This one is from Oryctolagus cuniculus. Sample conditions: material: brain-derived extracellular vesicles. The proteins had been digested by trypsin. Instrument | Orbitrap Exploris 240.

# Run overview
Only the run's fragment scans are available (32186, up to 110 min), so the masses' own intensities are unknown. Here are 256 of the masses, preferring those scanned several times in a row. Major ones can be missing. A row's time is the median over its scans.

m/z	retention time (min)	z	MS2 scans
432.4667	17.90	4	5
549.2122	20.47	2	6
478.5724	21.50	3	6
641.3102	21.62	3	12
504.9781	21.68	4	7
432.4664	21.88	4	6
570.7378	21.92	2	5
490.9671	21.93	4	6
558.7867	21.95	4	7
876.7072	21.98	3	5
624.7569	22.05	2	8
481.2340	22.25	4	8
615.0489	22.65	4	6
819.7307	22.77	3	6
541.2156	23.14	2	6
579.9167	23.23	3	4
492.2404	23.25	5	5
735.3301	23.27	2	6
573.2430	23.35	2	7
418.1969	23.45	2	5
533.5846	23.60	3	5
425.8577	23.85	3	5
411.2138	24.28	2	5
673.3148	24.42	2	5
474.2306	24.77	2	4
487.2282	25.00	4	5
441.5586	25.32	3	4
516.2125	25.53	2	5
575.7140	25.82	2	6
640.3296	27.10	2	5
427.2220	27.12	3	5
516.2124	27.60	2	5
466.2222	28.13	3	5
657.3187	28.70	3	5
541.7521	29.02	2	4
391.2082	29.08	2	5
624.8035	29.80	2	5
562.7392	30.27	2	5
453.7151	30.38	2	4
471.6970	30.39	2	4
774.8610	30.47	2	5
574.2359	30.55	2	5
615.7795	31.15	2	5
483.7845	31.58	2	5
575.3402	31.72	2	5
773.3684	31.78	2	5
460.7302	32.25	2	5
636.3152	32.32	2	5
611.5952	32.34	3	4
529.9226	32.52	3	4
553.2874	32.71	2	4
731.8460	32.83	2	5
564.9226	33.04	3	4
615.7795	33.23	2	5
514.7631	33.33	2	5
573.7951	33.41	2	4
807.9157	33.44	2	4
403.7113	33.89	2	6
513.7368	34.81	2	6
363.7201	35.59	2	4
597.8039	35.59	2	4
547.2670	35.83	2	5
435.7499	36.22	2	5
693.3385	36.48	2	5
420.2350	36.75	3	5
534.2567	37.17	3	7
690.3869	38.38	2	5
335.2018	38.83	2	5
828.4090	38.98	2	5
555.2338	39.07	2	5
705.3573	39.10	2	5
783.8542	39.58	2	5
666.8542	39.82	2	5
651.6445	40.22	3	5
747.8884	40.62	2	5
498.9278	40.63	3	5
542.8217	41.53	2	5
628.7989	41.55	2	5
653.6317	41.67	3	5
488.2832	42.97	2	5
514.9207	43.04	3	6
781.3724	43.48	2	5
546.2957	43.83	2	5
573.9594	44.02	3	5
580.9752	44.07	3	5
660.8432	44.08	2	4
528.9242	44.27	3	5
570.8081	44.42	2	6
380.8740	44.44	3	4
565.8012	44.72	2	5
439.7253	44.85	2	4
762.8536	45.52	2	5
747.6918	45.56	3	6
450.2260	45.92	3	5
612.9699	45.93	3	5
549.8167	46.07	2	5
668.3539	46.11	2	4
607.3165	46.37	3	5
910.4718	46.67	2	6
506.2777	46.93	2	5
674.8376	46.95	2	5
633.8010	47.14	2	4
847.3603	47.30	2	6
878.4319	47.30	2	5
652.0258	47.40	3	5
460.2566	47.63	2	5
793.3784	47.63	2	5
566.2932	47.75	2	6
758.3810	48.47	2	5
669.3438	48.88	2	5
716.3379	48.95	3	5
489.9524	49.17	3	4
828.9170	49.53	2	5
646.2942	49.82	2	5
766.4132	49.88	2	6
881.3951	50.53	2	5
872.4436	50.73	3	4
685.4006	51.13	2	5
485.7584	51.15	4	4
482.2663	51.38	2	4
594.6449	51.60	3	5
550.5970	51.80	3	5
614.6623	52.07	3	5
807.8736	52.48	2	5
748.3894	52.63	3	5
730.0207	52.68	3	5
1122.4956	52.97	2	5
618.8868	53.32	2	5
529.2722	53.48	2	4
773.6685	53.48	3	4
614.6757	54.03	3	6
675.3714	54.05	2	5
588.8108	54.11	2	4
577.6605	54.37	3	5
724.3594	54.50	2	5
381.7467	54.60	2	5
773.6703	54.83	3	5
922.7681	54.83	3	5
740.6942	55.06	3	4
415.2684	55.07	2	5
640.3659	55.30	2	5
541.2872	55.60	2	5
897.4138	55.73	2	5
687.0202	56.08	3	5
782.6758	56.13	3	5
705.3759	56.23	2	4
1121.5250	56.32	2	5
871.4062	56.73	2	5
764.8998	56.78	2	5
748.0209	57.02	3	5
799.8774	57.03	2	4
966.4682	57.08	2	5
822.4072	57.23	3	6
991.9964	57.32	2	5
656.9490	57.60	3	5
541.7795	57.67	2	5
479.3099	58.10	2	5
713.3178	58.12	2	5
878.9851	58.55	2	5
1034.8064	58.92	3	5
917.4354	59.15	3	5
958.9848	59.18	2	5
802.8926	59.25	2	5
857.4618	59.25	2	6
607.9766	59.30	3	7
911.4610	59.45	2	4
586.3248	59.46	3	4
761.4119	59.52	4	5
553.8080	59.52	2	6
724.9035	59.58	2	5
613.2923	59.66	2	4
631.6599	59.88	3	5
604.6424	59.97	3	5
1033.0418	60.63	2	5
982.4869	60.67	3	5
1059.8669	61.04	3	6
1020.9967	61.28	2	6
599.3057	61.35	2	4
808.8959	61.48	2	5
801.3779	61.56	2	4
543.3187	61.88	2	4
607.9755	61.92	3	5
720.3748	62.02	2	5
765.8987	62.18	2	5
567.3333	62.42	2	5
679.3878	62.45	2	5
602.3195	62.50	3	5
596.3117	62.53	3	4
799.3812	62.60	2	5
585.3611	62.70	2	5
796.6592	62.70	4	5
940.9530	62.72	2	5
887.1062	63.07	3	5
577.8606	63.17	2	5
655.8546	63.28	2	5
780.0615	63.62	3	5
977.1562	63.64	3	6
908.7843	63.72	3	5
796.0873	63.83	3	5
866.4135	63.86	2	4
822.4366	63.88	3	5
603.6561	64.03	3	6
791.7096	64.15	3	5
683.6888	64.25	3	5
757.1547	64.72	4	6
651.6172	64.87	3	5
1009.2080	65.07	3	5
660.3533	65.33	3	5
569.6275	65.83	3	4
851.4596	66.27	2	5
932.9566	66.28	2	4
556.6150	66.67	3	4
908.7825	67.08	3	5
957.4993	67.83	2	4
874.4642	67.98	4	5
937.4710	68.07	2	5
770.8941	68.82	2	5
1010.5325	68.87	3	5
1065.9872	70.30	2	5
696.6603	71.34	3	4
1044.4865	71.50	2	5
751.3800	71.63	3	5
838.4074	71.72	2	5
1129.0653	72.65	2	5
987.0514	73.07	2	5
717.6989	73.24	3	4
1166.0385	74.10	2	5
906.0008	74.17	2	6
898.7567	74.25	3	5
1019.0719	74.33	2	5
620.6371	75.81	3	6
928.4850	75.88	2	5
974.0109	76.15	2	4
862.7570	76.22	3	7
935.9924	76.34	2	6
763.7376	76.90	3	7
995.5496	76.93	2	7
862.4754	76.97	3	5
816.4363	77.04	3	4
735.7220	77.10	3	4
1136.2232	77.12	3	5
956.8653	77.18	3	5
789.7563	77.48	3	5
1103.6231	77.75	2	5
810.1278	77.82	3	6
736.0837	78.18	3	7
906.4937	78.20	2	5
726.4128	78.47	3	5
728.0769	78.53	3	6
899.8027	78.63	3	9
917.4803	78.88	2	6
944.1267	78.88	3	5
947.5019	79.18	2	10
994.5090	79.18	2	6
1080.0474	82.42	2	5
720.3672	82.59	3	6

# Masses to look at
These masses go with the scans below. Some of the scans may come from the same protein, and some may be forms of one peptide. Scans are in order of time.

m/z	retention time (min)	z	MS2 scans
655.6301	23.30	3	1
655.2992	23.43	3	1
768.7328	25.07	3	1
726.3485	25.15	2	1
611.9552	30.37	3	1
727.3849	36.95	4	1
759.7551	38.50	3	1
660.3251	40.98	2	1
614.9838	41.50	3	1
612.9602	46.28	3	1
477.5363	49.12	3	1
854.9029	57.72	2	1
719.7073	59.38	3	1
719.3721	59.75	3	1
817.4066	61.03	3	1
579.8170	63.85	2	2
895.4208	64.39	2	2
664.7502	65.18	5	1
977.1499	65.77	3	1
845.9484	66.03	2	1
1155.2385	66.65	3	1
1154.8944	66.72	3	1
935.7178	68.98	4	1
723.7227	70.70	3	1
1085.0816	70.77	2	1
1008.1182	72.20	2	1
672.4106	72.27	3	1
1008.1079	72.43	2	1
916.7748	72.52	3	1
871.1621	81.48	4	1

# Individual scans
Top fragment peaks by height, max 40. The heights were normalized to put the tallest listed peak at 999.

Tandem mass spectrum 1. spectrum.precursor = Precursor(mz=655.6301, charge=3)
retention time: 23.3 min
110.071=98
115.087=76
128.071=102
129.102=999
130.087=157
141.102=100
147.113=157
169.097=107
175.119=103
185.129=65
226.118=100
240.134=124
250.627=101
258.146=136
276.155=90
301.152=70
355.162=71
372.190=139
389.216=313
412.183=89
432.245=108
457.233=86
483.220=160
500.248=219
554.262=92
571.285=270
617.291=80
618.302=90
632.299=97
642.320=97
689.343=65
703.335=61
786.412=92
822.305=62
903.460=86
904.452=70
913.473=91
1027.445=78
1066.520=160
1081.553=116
Ions assigned: nothing assigned
Interpretation: no peptide assigned

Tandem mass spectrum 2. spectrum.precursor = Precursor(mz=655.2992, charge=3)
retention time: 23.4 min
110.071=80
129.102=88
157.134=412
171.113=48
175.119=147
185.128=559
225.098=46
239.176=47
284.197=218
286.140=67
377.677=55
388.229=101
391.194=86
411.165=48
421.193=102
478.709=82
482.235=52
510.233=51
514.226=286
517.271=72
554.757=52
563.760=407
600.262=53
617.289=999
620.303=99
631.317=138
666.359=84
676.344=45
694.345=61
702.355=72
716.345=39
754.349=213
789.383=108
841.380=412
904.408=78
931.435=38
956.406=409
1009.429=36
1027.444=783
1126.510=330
Ions assigned:
y1 +R	175.119
y4 +AAA	388.229
y5 +E	517.271
y6 +N	631.317
y7 +A	702.355
y8 +S	789.383
y9 +D	904.408
b6	716.345
b8 +TN	931.435
Interpretation: KIEESETNEDSANEAAAR - 90%
Another precursor seems to contribute: ALVADSHPESER, 2+, precursor 655.82. Ions: b2 185.128, b3 284.197, y3 391.194, y5 617.289, y6 754.349, y7 841.380, y8 956.406, y9 1027.444, y10 1126.510

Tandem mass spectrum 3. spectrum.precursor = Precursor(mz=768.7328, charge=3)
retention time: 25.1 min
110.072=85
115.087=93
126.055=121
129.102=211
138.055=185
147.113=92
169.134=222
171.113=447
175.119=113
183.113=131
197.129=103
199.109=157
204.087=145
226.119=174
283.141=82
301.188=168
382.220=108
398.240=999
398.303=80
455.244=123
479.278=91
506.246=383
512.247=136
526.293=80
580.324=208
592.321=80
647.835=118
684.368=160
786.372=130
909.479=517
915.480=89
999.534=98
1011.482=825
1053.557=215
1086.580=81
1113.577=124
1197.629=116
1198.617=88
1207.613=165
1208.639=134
Ions assigned:
y1 +K	147.113
y3 +PG	301.188
y4 +P	398.240
y5 +Q	526.293
y7 +GT	684.368
y9 +PQ	909.479
y9++	455.244
y21++	1053.557
b2 +TP	199.109
b5 +PQR	580.324
b9	999.534
b11 +GG	1113.577
y1-H2O	129.102
a2	171.113
internal PQ	226.119
internal PQG	283.141
internal PQR	382.220
internal PQGTQ	512.247
Interpretation: TPPQRPPPQGGPGQPQGTQPPGK - 90%

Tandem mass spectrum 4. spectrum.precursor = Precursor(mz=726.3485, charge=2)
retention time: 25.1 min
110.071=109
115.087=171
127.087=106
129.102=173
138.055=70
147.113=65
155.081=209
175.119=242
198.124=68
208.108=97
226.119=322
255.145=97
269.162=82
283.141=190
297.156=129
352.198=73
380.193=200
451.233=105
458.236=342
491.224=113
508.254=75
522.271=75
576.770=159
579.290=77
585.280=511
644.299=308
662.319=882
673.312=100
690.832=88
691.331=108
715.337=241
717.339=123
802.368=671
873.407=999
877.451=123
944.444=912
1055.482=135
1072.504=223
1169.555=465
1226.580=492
Ions assigned:
y1 +R	175.119
y4 +GPE	458.236
y6 +GE	644.299
y7 +A	715.337
y8 +S	802.368
y9 +A	873.407
y10 +A	944.444
y11 +Q	1072.504
y12 +P	1169.555
y12++	585.280
y13 +G	1226.580
y14++ +P	662.319
y15++ +G	690.832
b3 +AGP	226.119
b4 +G	283.141
b5 +P	380.193
b6 +Q	508.254
b7 +A	579.290
y11-NH3	1055.482
y12-NH3++	576.770
b3-H2O	208.108
b6-NH3	491.224
a3	198.124
a4	255.145
a5	352.198
p-H2O++	717.339
internal GP-CO	127.087
internal GP	155.081
internal PQA	297.156
internal PGPQA	451.233
internal PGPQAA	522.271
y15++ isotope	691.331
Interpretation: AGPGPQAASAGEGPER - 99%

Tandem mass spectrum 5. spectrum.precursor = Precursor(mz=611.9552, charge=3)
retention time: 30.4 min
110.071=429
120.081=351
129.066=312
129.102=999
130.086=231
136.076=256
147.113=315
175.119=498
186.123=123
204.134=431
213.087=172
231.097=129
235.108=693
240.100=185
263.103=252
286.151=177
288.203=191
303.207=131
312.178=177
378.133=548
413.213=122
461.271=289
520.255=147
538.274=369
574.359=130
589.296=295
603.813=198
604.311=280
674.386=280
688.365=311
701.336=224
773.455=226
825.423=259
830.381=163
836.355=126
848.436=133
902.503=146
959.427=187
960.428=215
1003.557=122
Ions assigned:
y1 +K	147.113
y5	674.386
y6 +V	773.455
y7 +E	902.503
y8 +T	1003.557
y1-H2O	129.102
y1-NH3	130.086
b2-H2O	240.100
Interpretation: EQNQDSETEVEELRK - 90%
Another precursor seems to contribute: DFEEYPEHR, 2+, precursor 611.26. Ions: y1 175.119, b2 263.103, y2 312.178, y4 538.274, y5 701.336, y6 830.381, y7 959.427

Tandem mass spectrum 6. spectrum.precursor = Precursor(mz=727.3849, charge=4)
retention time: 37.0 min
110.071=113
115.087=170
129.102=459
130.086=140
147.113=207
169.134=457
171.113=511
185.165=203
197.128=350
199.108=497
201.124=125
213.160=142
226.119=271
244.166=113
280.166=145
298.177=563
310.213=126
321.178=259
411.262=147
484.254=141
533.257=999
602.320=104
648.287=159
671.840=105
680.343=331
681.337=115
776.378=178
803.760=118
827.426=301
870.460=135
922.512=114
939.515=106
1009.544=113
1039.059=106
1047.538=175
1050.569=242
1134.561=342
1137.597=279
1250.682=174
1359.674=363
Ions assigned:
y1 +K	147.113
y3 +SS	321.178
y5 +PD	533.257
y6 +D	648.287
y7 +K	776.378
y10 +GTL	1047.538
y11 +S	1134.561
y13 +PQ	1359.674
y13++	680.343
y22+++	803.760
y24+++ +LS	870.460
b2 +TP	199.108
b3 +V	298.177
b4 +L	411.262
b19++	1009.544
y1-H2O	129.102
y1-NH3	130.086
y13-NH3++	671.840
b3-H2O	280.166
a2	171.113
internal PV-CO	169.134
internal VL-CO	185.165
internal PV	197.128
internal LS	201.124
internal VL	213.160
internal PQ	226.119
internal PVL	310.213
Interpretation: TPVLSPQRPLTTQQPQSGTLKDPDSSK - 99%

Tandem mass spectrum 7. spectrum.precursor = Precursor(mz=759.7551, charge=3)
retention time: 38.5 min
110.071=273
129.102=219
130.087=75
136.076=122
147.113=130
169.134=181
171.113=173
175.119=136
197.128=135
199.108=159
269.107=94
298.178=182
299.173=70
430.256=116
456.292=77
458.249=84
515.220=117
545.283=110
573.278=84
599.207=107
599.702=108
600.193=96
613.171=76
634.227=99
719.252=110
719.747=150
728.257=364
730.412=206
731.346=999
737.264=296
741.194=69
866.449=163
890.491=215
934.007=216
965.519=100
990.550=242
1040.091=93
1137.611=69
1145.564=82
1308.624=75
Against scan 6, the neutral mass is about 629.27 Da lighter. The peaks in common include scan 6's b2, b3 and y1. Moved by the same mass: that scan's y13 to 730.412 (y7 here).
Ions assigned:
y1 +K	147.113
y7	730.412
y16++	890.491
y17++ +S	934.007
y18++ +L	990.550
y19++ +V	1040.091
b2 +TP	199.108
b3 +V	298.178
y1-H2O	129.102
y1-NH3	130.087
a2	171.113
Interpretation: TPVLSPQRPLTTQQPQSGTLK - 90%

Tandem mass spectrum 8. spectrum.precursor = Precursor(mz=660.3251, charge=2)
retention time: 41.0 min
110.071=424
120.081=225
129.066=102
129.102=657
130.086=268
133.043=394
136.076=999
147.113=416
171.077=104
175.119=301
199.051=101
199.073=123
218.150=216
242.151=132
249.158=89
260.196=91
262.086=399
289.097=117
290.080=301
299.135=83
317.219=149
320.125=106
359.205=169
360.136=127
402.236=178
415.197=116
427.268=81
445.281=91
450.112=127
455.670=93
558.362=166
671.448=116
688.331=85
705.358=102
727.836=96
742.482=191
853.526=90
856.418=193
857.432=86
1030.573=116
Ions assigned:
y1 +K	147.113
y2 +A	218.150
y3 +V	317.219
y4 +Q	445.281
y5 +L	558.362
y6 +L	671.448
y7 +A	742.482
y9 +C(cam)Q	1030.573
b2 +C(cam)E	290.080
b3 +C(cam)	450.112
y1-H2O	129.102
y1-NH3	130.086
y8-NH3	853.526
y8-NH3++	427.268
a1	133.043
a2	262.086
internal C(cam)QA	360.136
Interpretation: C(cam)EC(cam)QALLQVAK - 99%

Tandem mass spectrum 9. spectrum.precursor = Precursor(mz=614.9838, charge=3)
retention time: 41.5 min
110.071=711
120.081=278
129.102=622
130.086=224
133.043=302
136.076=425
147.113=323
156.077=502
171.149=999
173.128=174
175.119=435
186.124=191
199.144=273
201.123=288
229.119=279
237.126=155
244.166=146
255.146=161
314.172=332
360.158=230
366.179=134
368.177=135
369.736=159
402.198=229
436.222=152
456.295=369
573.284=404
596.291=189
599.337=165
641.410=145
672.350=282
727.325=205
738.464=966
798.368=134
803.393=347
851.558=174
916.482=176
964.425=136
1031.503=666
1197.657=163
Ions assigned:
y1 +R	175.119
y4 +PLA	456.295
y6 +GK	641.410
y7 +P	738.464
y7++	369.736
y8 +L	851.558
y12	1197.657
y12++	599.337
b2 +LS	201.123
a2	173.128
immonium C(cam)	133.043
Interpretation: LSC(cam)N(deam)GLGSSDLPGKPLAR - 90%

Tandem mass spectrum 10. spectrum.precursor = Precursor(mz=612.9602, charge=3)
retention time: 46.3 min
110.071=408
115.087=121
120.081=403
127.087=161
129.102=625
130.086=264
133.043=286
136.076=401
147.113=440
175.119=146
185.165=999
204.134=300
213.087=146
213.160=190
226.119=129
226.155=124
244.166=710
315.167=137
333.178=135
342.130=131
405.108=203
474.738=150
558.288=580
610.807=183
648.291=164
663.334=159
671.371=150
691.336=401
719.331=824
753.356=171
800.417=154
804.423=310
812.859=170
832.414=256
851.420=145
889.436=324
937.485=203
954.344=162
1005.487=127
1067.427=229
Ions assigned:
y1 +K	147.113
y2 +G	204.134
y3 +E	333.178
y5 +PQ	558.288
y6 +L	671.371
y7 +E	800.417
y10++ +PWH	610.807
y13++ +C(cam)ED	812.859
b2 +LV	213.160
y1-H2O	129.102
y1-NH3	130.086
y3-H2O	315.167
a2	185.165
internal EDP	342.130
internal C(cam)ED	405.108
immonium H	110.071
immonium C(cam)	133.043
Interpretation: LVC(cam)EDPWHELPQEGK - 99%
Another precursor seems to contribute: RPC(cam)FSALGPDETYVPK, 3+, precursor 612.97. Ions: y2 244.166, b5 648.291, b6 719.331, b7 832.414, y7 851.420, b8 889.436, y9 1005.487

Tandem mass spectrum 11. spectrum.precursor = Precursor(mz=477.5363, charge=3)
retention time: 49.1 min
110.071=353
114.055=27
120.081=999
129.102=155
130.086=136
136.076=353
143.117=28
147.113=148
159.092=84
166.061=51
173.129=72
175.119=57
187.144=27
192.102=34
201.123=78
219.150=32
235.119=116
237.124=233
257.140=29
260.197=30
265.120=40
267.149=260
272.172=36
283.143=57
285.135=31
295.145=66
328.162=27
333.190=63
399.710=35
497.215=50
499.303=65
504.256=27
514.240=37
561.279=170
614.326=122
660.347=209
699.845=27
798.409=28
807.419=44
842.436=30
Ions assigned:
y1 +K	147.113
y2 +I	260.197
y6	798.409
y6++	399.710
y1-H2O	129.102
y1-NH3	130.086
immonium Y	136.076
Interpretation: NNEDC(cam)VEM(ox)YIK - 90%

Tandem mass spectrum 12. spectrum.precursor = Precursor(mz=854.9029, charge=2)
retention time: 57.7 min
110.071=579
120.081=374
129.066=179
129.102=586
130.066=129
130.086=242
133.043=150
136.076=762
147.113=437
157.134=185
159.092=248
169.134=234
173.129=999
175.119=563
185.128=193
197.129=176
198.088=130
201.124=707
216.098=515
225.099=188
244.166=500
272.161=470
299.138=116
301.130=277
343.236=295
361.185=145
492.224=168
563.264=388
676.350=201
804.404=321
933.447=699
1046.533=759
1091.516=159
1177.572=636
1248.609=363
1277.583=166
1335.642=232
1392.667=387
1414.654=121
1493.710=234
Ions assigned:
y1 +R	175.119
y3 +AD	361.185
y4 +M	492.224
y5 +A	563.264
y6 +I	676.350
y7 +Q	804.404
y8 +E	933.447
y9 +L	1046.533
y10 +M	1177.572
y11 +A	1248.609
y12 +S	1335.642
y13 +G	1392.667
y14 +T	1493.710
b2 +TN	216.098
b2-H2O	198.088
b3-H2O	299.138
internal IA-CO	157.134
internal IA	185.128
Interpretation: TNTGSAMLEQIAMADR - 99%

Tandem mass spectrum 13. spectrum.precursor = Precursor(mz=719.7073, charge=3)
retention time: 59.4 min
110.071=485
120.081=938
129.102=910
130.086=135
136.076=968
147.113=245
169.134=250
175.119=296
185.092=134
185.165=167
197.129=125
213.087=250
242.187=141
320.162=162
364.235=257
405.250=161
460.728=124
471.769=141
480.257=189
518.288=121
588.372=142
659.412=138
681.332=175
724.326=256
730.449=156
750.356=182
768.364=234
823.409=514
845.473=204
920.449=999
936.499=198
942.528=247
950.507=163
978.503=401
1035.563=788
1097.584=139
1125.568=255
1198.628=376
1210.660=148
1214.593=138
Ions assigned:
y1 +K	147.113
y5	588.372
y6 +A	659.412
y7 +A	730.449
y8 +D	845.473
y9 +P	942.528
y9++	471.769
b3 +ILH	364.235
b7	823.409
b8 +L	936.499
b10 +YD	1214.593
y1-H2O	129.102
y1-NH3	130.086
y2-H2O	242.187
immonium H	110.071
immonium Y	136.076
Interpretation: ILHLC(cam)GELYDPDAASLQLK picked at isotope +1 - 99%

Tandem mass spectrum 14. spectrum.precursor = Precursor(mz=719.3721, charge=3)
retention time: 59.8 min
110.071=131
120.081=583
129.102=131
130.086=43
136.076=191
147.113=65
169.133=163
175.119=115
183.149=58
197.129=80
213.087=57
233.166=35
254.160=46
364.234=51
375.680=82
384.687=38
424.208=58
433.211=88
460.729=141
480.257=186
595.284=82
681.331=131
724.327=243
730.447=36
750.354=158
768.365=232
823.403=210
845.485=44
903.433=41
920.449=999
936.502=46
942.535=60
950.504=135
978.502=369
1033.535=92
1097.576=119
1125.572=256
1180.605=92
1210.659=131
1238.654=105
Ions assigned:
y1 +K	147.113
y7	730.447
y8 +D	845.485
y9 +P	942.535
b3 +ILH	364.234
b7	823.403
b8 +L	936.502
y1-H2O	129.102
y1-NH3	130.086
immonium H	110.071
immonium Y	136.076
Interpretation: ILHLC(cam)GELYDPDAASLQLK - 90%

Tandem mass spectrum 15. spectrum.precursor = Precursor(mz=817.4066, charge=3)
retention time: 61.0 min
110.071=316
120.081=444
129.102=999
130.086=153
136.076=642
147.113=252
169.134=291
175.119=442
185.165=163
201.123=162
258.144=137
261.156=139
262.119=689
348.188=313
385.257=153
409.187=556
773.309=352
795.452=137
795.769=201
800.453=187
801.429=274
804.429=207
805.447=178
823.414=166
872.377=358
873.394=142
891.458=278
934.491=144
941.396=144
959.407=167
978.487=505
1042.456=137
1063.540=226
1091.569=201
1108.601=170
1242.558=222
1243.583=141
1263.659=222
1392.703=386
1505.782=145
Ions assigned:
y1 +K	147.113
y3 +GG	261.156
y4 +S	348.188
y9	804.429
y10 +S	891.458
y11 +S	978.487
y12 +L	1091.569
b6	773.309
b7 +V	872.377
b8 +S	959.407
y1-H2O	129.102
y1-NH3	130.086
b8-H2O	941.396
b9-H2O	1042.456
b11-H2O	1242.558
internal AVS	258.144
immonium H	110.071
immonium Y	136.076
Interpretation: YEHDDIVSTISVLSSGTQAVSGGK - 90%
Another precursor seems to contribute: KIESLEEEIQFLR, 2+, precursor 817.44. Ions: y1 175.119, y8 1063.540, y10 1263.659, y11 1392.703, y12 1505.782

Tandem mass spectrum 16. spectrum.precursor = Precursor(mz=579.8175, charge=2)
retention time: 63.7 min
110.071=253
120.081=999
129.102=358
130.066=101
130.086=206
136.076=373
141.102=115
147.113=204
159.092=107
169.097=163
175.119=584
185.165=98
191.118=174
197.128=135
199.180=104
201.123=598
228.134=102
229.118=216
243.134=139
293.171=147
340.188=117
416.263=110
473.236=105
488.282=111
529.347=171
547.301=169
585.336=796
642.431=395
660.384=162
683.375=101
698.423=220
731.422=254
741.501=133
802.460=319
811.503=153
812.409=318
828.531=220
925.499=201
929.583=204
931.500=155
Ions assigned:
y1 +R	175.119
y4 +SWV	547.301
y5 +L	660.384
y6 +A	731.422
y7 +A	802.460
y8 +E	931.500
b3 +GGL	228.134
immonium W	159.092
Interpretation: GGLEAALSWVR - 99%
Another precursor seems to contribute: KQSEPLEIILPALER, 3+, precursor 579.33. Ions: b4 473.236, y4 488.282, y5 585.336, b6 683.375, y6 698.423, y7 811.503, b8 925.499

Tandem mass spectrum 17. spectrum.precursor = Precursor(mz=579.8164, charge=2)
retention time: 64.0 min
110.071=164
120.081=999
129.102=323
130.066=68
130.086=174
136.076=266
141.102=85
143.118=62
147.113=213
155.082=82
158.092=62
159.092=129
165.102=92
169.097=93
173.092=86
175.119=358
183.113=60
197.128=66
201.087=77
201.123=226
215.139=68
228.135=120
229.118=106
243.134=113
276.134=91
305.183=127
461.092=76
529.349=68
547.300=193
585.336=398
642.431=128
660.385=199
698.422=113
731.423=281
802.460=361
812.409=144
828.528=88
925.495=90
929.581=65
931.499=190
Same precursor as scan 16 and at about the same time. Recurring here: that scan's b3, y1, y4, y5, y6, y7 and y8.
Ions assigned:
y1 +R	175.119
y4 +SWV	547.300
y5 +L	660.385
y6 +A	731.423
y7 +A	802.460
y8 +E	931.499
b3 +GGL	228.135
y1-NH3	158.092
immonium W	159.092
Interpretation: GGLEAALSWVR - 99%

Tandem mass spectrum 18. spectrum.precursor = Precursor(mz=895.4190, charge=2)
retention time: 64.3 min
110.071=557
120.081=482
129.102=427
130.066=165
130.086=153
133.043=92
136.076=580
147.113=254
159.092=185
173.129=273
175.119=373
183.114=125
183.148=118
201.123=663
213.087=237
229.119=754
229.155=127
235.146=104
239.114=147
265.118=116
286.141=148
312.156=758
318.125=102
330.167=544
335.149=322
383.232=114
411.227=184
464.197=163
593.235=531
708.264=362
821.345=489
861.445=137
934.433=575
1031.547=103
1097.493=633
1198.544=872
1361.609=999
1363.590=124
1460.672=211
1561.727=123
Ions assigned:
y1 +R	175.119
y2 +C(cam)	335.149
y3 +E	464.197
y4 +E	593.235
y5 +D	708.264
y6 +L	821.345
y7 +L	934.433
y8 +Y	1097.493
y9 +T	1198.544
y10 +Y	1361.609
y11 +V	1460.672
y12 +T	1561.727
b2 +VE	229.119
b3 +T	330.167
y2-NH3	318.125
b3-H2O	312.156
b4-H2O	411.227
a2	201.123
internal YT	265.118
immonium C(cam)	133.043
immonium Y	136.076
Interpretation: VETVYTYLLDEEC(cam)R - 99%

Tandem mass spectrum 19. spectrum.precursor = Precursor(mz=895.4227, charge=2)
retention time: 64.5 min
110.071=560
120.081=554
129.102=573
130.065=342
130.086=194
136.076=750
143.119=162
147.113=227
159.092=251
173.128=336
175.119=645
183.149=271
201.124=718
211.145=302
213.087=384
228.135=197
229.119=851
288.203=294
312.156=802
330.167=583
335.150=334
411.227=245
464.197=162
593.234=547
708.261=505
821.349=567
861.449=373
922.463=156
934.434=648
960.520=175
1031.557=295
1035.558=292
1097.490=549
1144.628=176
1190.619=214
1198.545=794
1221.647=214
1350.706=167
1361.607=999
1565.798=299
The same precursor as scan 18 and at about the same time. Recurring here: scan 18's y3, y4, y5, y6, y7, y8, y9 and y10.
Ions assigned:
y1 +R	175.119
y2 +C(cam)	335.150
y3 +E	464.197
y4 +E	593.234
y5 +D	708.261
y6 +L	821.349
y7 +L	934.434
y8 +Y	1097.490
y9 +T	1198.545
y10 +Y	1361.607
b2 +VE	229.119
b3 +T	330.167
b3-H2O	312.156
b4-H2O	411.227
a2	201.124
immonium Y	136.076
Interpretation: VETVYTYLLDEEC(cam)R - 99%

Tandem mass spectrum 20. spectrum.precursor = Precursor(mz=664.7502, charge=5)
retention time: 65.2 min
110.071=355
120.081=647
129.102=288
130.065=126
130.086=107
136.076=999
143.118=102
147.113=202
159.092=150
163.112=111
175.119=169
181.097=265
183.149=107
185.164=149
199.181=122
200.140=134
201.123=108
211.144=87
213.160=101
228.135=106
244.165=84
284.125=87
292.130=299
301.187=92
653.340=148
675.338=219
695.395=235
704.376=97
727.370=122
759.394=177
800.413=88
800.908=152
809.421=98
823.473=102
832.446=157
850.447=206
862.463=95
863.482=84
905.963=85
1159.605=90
Ions assigned:
y1 +R	175.119
y5	695.395
y6 +H	832.446
y11++	675.338
b2 +IP	211.144
b16++	759.394
a2	183.149
internal LN-CO	200.140
internal LN	228.135
internal PAD	284.125
immonium H	110.071
immonium F	120.081
immonium Y	136.076
Interpretation: IPADQGIAGHVATTGQILNIPDAYAHPLFYR - 60%

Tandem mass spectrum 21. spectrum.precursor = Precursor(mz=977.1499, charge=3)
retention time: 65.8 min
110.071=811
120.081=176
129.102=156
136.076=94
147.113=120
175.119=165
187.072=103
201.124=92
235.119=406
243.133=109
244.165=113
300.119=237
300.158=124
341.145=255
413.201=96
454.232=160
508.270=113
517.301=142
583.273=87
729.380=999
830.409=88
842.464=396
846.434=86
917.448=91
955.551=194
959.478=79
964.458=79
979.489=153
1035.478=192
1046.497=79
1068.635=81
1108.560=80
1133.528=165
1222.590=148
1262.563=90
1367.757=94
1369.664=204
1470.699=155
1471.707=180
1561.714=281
Ions assigned:
y1 +K	147.113
y4 +QIE	517.301
y6 +PD	729.380
y7 +L	842.464
y8 +L	955.551
y9 +L	1068.635
y12 +PSD	1367.757
b2 +AD	187.072
b3 +L	300.158
b9	1035.478
b14	1561.714
y1-H2O	129.102
internal SDP	300.119
internal PDQ	341.145
internal LPDQ	454.232
internal PDQIE	583.273
immonium F	120.081
Interpretation: ADLESESFRPNLSDPSDLLLPDQIEK picked at isotope +1 - 85%; else ADLESESFRPN(deam)LSDPSDLLLPDQIEK - 5%
Deamidation and a 13C precursor both add about 1 Da.

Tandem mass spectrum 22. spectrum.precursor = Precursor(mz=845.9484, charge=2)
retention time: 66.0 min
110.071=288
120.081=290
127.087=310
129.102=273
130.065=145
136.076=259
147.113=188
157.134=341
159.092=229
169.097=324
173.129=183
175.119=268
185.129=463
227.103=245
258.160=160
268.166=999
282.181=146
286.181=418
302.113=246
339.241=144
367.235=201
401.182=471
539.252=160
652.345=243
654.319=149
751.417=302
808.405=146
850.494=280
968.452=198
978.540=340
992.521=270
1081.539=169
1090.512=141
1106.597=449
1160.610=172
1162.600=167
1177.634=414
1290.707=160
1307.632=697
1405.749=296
Ions assigned:
y1 +R	175.119
y4 +NSY	539.252
y5 +L	652.345
y6 +V	751.417
y8 +QV	978.540
y9 +Q	1106.597
y10 +A	1177.634
y11 +L	1290.707
y12 +D	1405.749
b3 +VWD	401.182
y10-NH3	1160.610
a2	258.160
immonium Y	136.076
immonium W	159.092
Interpretation: VWDLAQQVVLNSYR - 99%

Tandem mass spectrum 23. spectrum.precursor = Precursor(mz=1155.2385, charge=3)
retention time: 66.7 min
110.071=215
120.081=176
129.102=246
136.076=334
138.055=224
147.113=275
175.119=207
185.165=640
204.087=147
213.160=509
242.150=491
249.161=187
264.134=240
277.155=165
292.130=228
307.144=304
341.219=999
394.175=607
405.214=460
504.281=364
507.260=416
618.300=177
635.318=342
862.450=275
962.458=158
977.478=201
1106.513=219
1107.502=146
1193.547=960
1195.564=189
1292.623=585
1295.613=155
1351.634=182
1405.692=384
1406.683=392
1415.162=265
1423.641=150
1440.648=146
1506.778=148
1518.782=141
Ions assigned:
y1 +K	147.113
y2 +C(cam)	307.144
y3 +S	394.175
y4 +L	507.260
y5 +Q	635.318
y7 +NL	862.450
y8 +D	977.478
y9 +E	1106.513
y10 +S	1193.547
y11 +V	1292.623
y12 +L	1405.692
y13 +L	1518.782
b2 +VL	213.160
b3 +Q	341.219
b4 +Y	504.281
y1-H2O	129.102
a2	185.165
internal LQ	242.150
internal YL-CO	249.161
internal QY-CO	264.134
internal YL	277.155
internal QY	292.130
internal LQY	405.214
immonium H	110.071
immonium Y	136.076
Interpretation: VLQYLQQETQAAHC(cam)C(cam)LLLVSEDNLQLSC(cam)K picked at isotope +2 - 85%; else VLQYLQQETQ(deam)AAHC(cam)C(cam)LLLVSEDNLQLSC(cam)K picked at isotope +1 - 10%
Deamidation and a 13C precursor both add about 1 Da.

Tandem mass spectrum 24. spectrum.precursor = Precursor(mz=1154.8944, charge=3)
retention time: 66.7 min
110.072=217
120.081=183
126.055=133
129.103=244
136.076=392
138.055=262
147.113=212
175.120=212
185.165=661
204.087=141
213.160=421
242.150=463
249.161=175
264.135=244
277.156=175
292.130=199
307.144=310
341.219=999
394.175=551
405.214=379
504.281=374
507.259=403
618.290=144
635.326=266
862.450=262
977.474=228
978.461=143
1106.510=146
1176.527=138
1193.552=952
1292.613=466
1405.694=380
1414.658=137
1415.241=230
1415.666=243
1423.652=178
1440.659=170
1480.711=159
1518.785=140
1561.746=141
Ions assigned:
y1 +K	147.113
y2 +C(cam)	307.144
y3 +S	394.175
y4 +L	507.259
y5 +Q	635.326
y7 +NL	862.450
y8 +D	977.474
y9 +E	1106.510
y10 +S	1193.552
y11 +V	1292.613
y12 +L	1405.694
y13 +L	1518.785
y24++	1423.652
y26++ +YL	1561.746
b2 +VL	213.160
b3 +Q	341.219
b4 +Y	504.281
y1-H2O	129.103
y5-NH3	618.290
y10-NH3	1176.527
a2	185.165
internal LQ	242.150
internal YL-CO	249.161
internal QY-CO	264.135
internal YL	277.156
internal QY	292.130
internal LQY	405.214
immonium H	110.072
immonium Y	136.076
Interpretation: VLQYLQ(deam)QETQAAHC(cam)C(cam)LLLVSEDNLQLSC(cam)K - 30%; else VLQYLQQ(deam)ETQAAHC(cam)C(cam)LLLVSEDNLQLSC(cam)K - 30%; else VLQYLQQETQ(deam)AAHC(cam)C(cam)LLLVSEDNLQLSC(cam)K - 25%

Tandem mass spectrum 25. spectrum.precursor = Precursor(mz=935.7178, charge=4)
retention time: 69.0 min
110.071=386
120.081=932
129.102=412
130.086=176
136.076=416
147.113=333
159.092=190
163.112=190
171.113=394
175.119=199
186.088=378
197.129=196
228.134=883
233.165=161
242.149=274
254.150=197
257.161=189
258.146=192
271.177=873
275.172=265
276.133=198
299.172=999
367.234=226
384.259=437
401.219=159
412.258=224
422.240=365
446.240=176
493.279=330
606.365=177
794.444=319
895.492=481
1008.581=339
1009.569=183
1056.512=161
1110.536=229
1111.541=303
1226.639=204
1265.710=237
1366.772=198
Ions assigned:
y1 +K	147.113
y2 +Q	275.172
y3 +F	422.240
y4 +A	493.279
y5 +L	606.365
y7 +ST	794.444
y8 +T	895.492
y9 +L	1008.581
y12 +GTV	1265.710
y13 +T	1366.772
b2 +LG	171.113
b3 +G	228.134
b4 +A	299.172
b5 +L	412.258
y1-H2O	129.102
y1-NH3	130.086
y2-H2O	257.161
y2-NH3	258.146
y19-NH3++	1111.541
a4	271.177
a5	384.259
internal GGA	186.088
internal IQ	242.149
internal FQ	276.133
immonium H	110.071
immonium F	120.081
immonium Y	136.076
Interpretation: LGGALFTEQDEQVIQHC(cam)FHYTGTVLTSTLAFQK - 90%

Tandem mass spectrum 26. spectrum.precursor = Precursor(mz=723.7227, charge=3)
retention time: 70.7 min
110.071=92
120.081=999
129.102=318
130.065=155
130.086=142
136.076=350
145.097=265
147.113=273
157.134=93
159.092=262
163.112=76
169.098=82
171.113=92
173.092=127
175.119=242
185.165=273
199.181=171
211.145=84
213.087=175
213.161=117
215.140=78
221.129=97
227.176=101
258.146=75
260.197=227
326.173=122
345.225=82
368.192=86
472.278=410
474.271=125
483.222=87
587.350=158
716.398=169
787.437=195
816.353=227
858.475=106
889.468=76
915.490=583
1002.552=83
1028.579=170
Ions assigned:
y1 +R	175.119
y3 +AV	345.225
y4 +E	474.271
y5 +L	587.350
y6 +E	716.398
y7 +A	787.437
y8 +A	858.475
y9 +G	915.490
y10 +L	1028.579
b2 +LL	227.176
a2	199.181
internal PA	169.098
internal LG	171.113
internal VL-CO	185.165
internal LP	211.145
internal VL	213.161
internal PAAQ	368.192
internal PAAQD	483.222
immonium F	120.081
Interpretation: LLPAAQDGFEVLGAAELEAVR - 99%

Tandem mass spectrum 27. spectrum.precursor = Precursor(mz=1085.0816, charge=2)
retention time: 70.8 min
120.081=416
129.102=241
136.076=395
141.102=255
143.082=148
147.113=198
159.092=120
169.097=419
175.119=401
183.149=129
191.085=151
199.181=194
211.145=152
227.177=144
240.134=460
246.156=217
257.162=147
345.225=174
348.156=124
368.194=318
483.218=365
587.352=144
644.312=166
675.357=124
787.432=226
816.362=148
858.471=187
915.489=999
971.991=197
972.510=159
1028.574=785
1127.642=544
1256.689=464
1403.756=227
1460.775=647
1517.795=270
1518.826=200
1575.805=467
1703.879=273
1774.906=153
Same neutral mass as scan 26, at another charge and at about the same time. Shared peaks include scan 26's b2, y1, y3, y5, y7, y8, y9 and y10.
Ions assigned:
y1 +R	175.119
y3 +AV	345.225
y5 +LE	587.352
y7 +AE	787.432
y8 +A	858.471
y9 +G	915.489
y10 +L	1028.574
y11 +V	1127.642
y12 +E	1256.689
y13 +F	1403.756
y14 +G	1460.775
y15 +D	1575.805
y16 +Q	1703.879
y17 +A	1774.906
y19++ +PA	971.991
b2 +LL	227.177
y2-NH3	257.162
a2	199.181
internal PA-CO	141.102
internal AA	143.082
internal PA	169.097
internal LP-CO	183.149
internal LP	211.145
internal PAA	240.134
internal PAAQ	368.194
internal PAAQD	483.218
immonium F	120.081
Interpretation: LLPAAQDGFEVLGAAELEAVR - 99%

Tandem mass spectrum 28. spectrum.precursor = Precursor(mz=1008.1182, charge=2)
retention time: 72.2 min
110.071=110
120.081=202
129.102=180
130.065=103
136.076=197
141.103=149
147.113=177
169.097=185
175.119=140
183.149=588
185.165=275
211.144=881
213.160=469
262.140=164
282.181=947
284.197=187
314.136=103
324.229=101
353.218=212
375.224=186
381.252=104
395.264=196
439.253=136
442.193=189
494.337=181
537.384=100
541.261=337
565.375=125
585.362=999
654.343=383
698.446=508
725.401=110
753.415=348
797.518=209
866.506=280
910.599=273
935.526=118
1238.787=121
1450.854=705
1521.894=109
Ions assigned:
y1 +K	147.113
y2 +D	262.140
y3 +L	375.224
y5 +PL	585.362
y6 +L	698.446
y7 +V	797.518
y8 +L	910.599
y13	1450.854
y14 +A	1521.894
b2 +LV	213.160
b3 +A	284.197
b4 +P	381.252
b5 +L	494.337
b6 +A	565.375
y1-H2O	129.102
a2	185.165
internal AP-CO	141.103
internal AP	169.097
internal PL-CO	183.149
internal PL	211.144
internal APL	282.181
internal PDT	314.136
internal LPL	324.229
internal APLA	353.218
internal PLLD	439.253
internal PDTQ	442.193
internal PDTQV	541.261
internal PDTQVL	654.343
Interpretation: LVAPLAPDTQVLVLPLLDK - 90%

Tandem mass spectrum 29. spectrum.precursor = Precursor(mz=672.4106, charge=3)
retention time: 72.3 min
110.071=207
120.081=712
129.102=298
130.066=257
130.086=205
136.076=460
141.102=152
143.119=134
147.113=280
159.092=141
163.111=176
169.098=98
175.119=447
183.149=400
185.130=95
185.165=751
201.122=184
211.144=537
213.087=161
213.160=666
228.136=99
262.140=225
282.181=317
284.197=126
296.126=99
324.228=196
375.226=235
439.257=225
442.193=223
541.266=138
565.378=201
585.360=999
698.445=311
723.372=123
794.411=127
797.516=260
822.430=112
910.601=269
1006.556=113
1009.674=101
The same neutral mass as scan 28, at another charge and at about the same time. Shared peaks include that scan's b6, y1, y2, y3, y5, y6, y7 and y8.
Ions assigned:
y1 +K	147.113
y2 +D	262.140
y3 +L	375.226
y5 +PL	585.360
y6 +L	698.445
y7 +V	797.516
y8 +L	910.601
y9 +V	1009.674
b2 +LV	213.160
b3 +A	284.197
b6 +PLA	565.378
b10	1006.556
y1-H2O	129.102
y1-NH3	130.086
a2	185.165
internal AP-CO	141.102
internal AP	169.098
internal PL-CO	183.149
internal LA	185.130
internal PL	211.144
internal PD	213.087
internal QV	228.136
internal APL	282.181
internal LPL	324.228
internal PLLD	439.257
internal PDTQ	442.193
internal PDTQV	541.266
Interpretation: LVAPLAPDTQVLVLPLLDK - 99%

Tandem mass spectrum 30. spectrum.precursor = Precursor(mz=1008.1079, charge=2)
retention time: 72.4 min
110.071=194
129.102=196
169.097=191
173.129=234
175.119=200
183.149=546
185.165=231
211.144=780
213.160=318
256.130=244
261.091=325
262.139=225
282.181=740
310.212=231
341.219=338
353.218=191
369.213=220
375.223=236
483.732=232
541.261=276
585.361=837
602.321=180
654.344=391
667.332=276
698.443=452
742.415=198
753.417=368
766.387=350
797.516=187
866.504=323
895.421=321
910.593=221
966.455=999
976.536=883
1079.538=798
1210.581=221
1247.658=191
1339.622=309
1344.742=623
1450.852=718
Same neutral mass as scan 29, in a different charge state and at about the same time. Shared peaks include scan 29's b2, y2, y3, y5, y6, y7 and y8.
Ions assigned:
y2 +DK	262.139
y3 +L	375.223
y5 +PL	585.361
y6 +L	698.443
y7 +V	797.516
y8 +L	910.593
y13	1450.852
y16++ +PLA	866.504
b2 +LV	213.160
y1-H2O	129.102
a2	185.165
internal APL	282.181
internal VLP	310.212
internal QVL	341.219
internal APLA	353.218
internal PDTQV	541.261
internal PDTQVL	654.344
Interpretation: LVAPLAPDTQVLVLPLLDK - 99%
Another precursor seems to contribute: HLEGLSEEAIMELNLPTGIPIVYELDK, 3+, precursor 1008.53. Ions: y5 667.332, b8 895.421, b9 966.455, y8 976.536, b10 1079.538, b11 1210.581, b12 1339.622, y12 1344.742

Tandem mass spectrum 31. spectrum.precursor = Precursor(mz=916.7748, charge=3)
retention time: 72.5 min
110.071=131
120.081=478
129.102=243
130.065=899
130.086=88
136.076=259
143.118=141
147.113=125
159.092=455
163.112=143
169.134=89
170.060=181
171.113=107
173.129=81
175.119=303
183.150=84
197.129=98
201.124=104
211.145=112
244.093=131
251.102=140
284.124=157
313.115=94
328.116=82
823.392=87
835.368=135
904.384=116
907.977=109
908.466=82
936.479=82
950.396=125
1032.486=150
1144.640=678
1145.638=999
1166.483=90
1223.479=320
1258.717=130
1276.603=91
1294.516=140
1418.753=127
Ions assigned:
y1 +R	175.119
y6	835.368
y7 +D	950.396
y9 +SE	1166.483
y10 +G	1223.479
y11 +A	1294.516
internal PAD	284.124
immonium F	120.081
immonium W	159.092
Interpretation: AGLGAAALFVLPADWAGSEDC(cam)EELER picked at isotope +1 - 60%

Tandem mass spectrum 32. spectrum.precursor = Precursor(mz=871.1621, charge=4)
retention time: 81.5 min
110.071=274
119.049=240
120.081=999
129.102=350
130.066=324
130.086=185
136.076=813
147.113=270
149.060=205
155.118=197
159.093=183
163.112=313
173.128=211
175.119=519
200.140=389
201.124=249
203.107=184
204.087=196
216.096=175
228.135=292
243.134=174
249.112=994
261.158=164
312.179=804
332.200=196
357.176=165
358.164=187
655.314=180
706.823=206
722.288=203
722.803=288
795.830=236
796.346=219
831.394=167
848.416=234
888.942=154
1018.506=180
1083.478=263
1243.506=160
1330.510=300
Ions assigned:
y1 +R	175.119
y2 +H	312.179
y5 +DLD	655.314
y10	1330.510
y12++ +FI	795.830
b2 +NL	228.135
b3 +E	357.176
b7	848.416
b7-NH3	831.394
a2	200.140
internal IS-CO	173.128
internal IS	201.124
internal TN	216.096
internal LE	243.134
internal IF	261.158
internal IFA	332.200
internal LED	358.164
immonium H	110.071
immonium F	120.081
immonium Y	136.076
Interpretation: NLELTNYLEDIEIFALFISC(cam)MC(cam)HDLDHR - 90%

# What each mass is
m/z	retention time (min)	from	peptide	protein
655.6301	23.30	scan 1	unassigned	-
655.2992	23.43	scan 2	KIEESETNEDSANEAAAR	OXR1
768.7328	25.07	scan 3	TPPQRPPPQGGPGQPQGTQPPGK	Synapsin ATP-binding domain-containing protein (G1TAJ8)
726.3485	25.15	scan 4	AGPGPQAASAGEGPER	IRG-type G domain-containing protein (G1TUP2)
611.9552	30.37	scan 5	EQNQDSETEVEELRK	OXR1
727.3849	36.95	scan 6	TPVLSPQRPLTTQQPQSGTLKDPDSSK	Synapsin ATP-binding domain-containing protein (G1TAJ8)
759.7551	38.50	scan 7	TPVLSPQRPLTTQQPQSGTLK	Synapsin ATP-binding domain-containing protein (G1TAJ8)
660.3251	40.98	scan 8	C(cam)EC(cam)QALLQVAK	PDE2A
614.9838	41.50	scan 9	LSC(cam)N(deam)GLGSSDLPGKPLAR	PDE2A
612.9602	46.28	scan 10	LVC(cam)EDPWHELPQEGK	PDE2A
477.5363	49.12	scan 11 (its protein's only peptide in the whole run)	NNEDC(cam)VEM(ox)YIK	SELP (rests on one peptide)
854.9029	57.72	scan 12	TNTGSAMLEQIAMADR	Synapsin ATP-binding domain-containing protein (G1TAJ8)
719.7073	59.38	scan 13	ILHLC(cam)GELYDPDAASLQLK picked at isotope +1	PDE2A
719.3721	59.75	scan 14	ILHLC(cam)GELYDPDAASLQLK	PDE2A
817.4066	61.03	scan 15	YEHDDIVSTISVLSSGTQAVSGGK	WDR77
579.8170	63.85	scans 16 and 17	GGLEAALSWVR	IRG-type G domain-containing protein (G1TUP2)
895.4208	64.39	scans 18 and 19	VETVYTYLLDEEC(cam)R	PDE2A
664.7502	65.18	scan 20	IPADQGIAGHVATTGQILNIPDAYAHPLFYR (uncertain)	PDE2A, if the peptide is right
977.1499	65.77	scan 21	ADLESESFRPNLSDPSDLLLPDQIEK picked at isotope +1	OXR1
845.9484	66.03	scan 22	VWDLAQQVVLNSYR	WDR77
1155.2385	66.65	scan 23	VLQYLQQETQAAHC(cam)C(cam)LLLVSEDNLQLSC(cam)K picked at isotope +2	PDE2A
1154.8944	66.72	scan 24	VLQYLQ(deam)QETQAAHC(cam)C(cam)LLLVSEDNLQLSC(cam)K (uncertain)	PDE2A
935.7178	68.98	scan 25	LGGALFTEQDEQVIQHC(cam)FHYTGTVLTSTLAFQK	PDE2A
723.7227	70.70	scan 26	LLPAAQDGFEVLGAAELEAVR	IRG-type G domain-containing protein (G1TUP2)
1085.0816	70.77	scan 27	LLPAAQDGFEVLGAAELEAVR	IRG-type G domain-containing protein (G1TUP2)
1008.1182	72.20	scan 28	LVAPLAPDTQVLVLPLLDK	PDE2A
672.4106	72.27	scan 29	LVAPLAPDTQVLVLPLLDK	PDE2A
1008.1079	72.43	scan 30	LVAPLAPDTQVLVLPLLDK	PDE2A
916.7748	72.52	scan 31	AGLGAAALFVLPADWAGSEDC(cam)EELER picked at isotope +1 (uncertain)	IRG-type G domain-containing protein (G1TUP2), if the peptide is right
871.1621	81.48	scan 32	NLELTNYLEDIEIFALFISC(cam)MC(cam)HDLDHR	PDE2A

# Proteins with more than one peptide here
- Scans 2, 5 and 21: 3 peptides of Oxidation resistance protein 1 (OXR1, A0A5F9C543). These scans cover residues 491-505, 633-650 and 697-722 of its 874 residues.
- Scans 3, 6, 7 and 12: 4 peptides of Synapsin ATP-binding domain-containing protein (G1TAJ8). These scans cover residues 30-45 and 114-163 of its 276 residues.
- Scans 4, 16, 17, 26 and 27: 3 peptides of IRG-type G domain-containing protein (G1TUP2). These scans cover residues 79-99, 105-115 and 265-280 of its 330 residues. Scan 31 may belong here too.
- Scans 8, 9, 10, 13, 14, 18, 19, 23, 24, 25, 28, 29, 30 and 32: 9 peptides of Phosphodiesterase (PDE2A, G1U4Q4). These scans cover residues 64-92, 103-139, 224-271, 348-380, 386-396 and 669-696 of its 936 residues. Scan 20 may belong here too.
- Scans 15 and 22: 2 peptides of Methylosome protein WDR77 (WDR77, A0A5F9CGI8). These scans cover residues 122-145 and 151-164 of its 424 residues.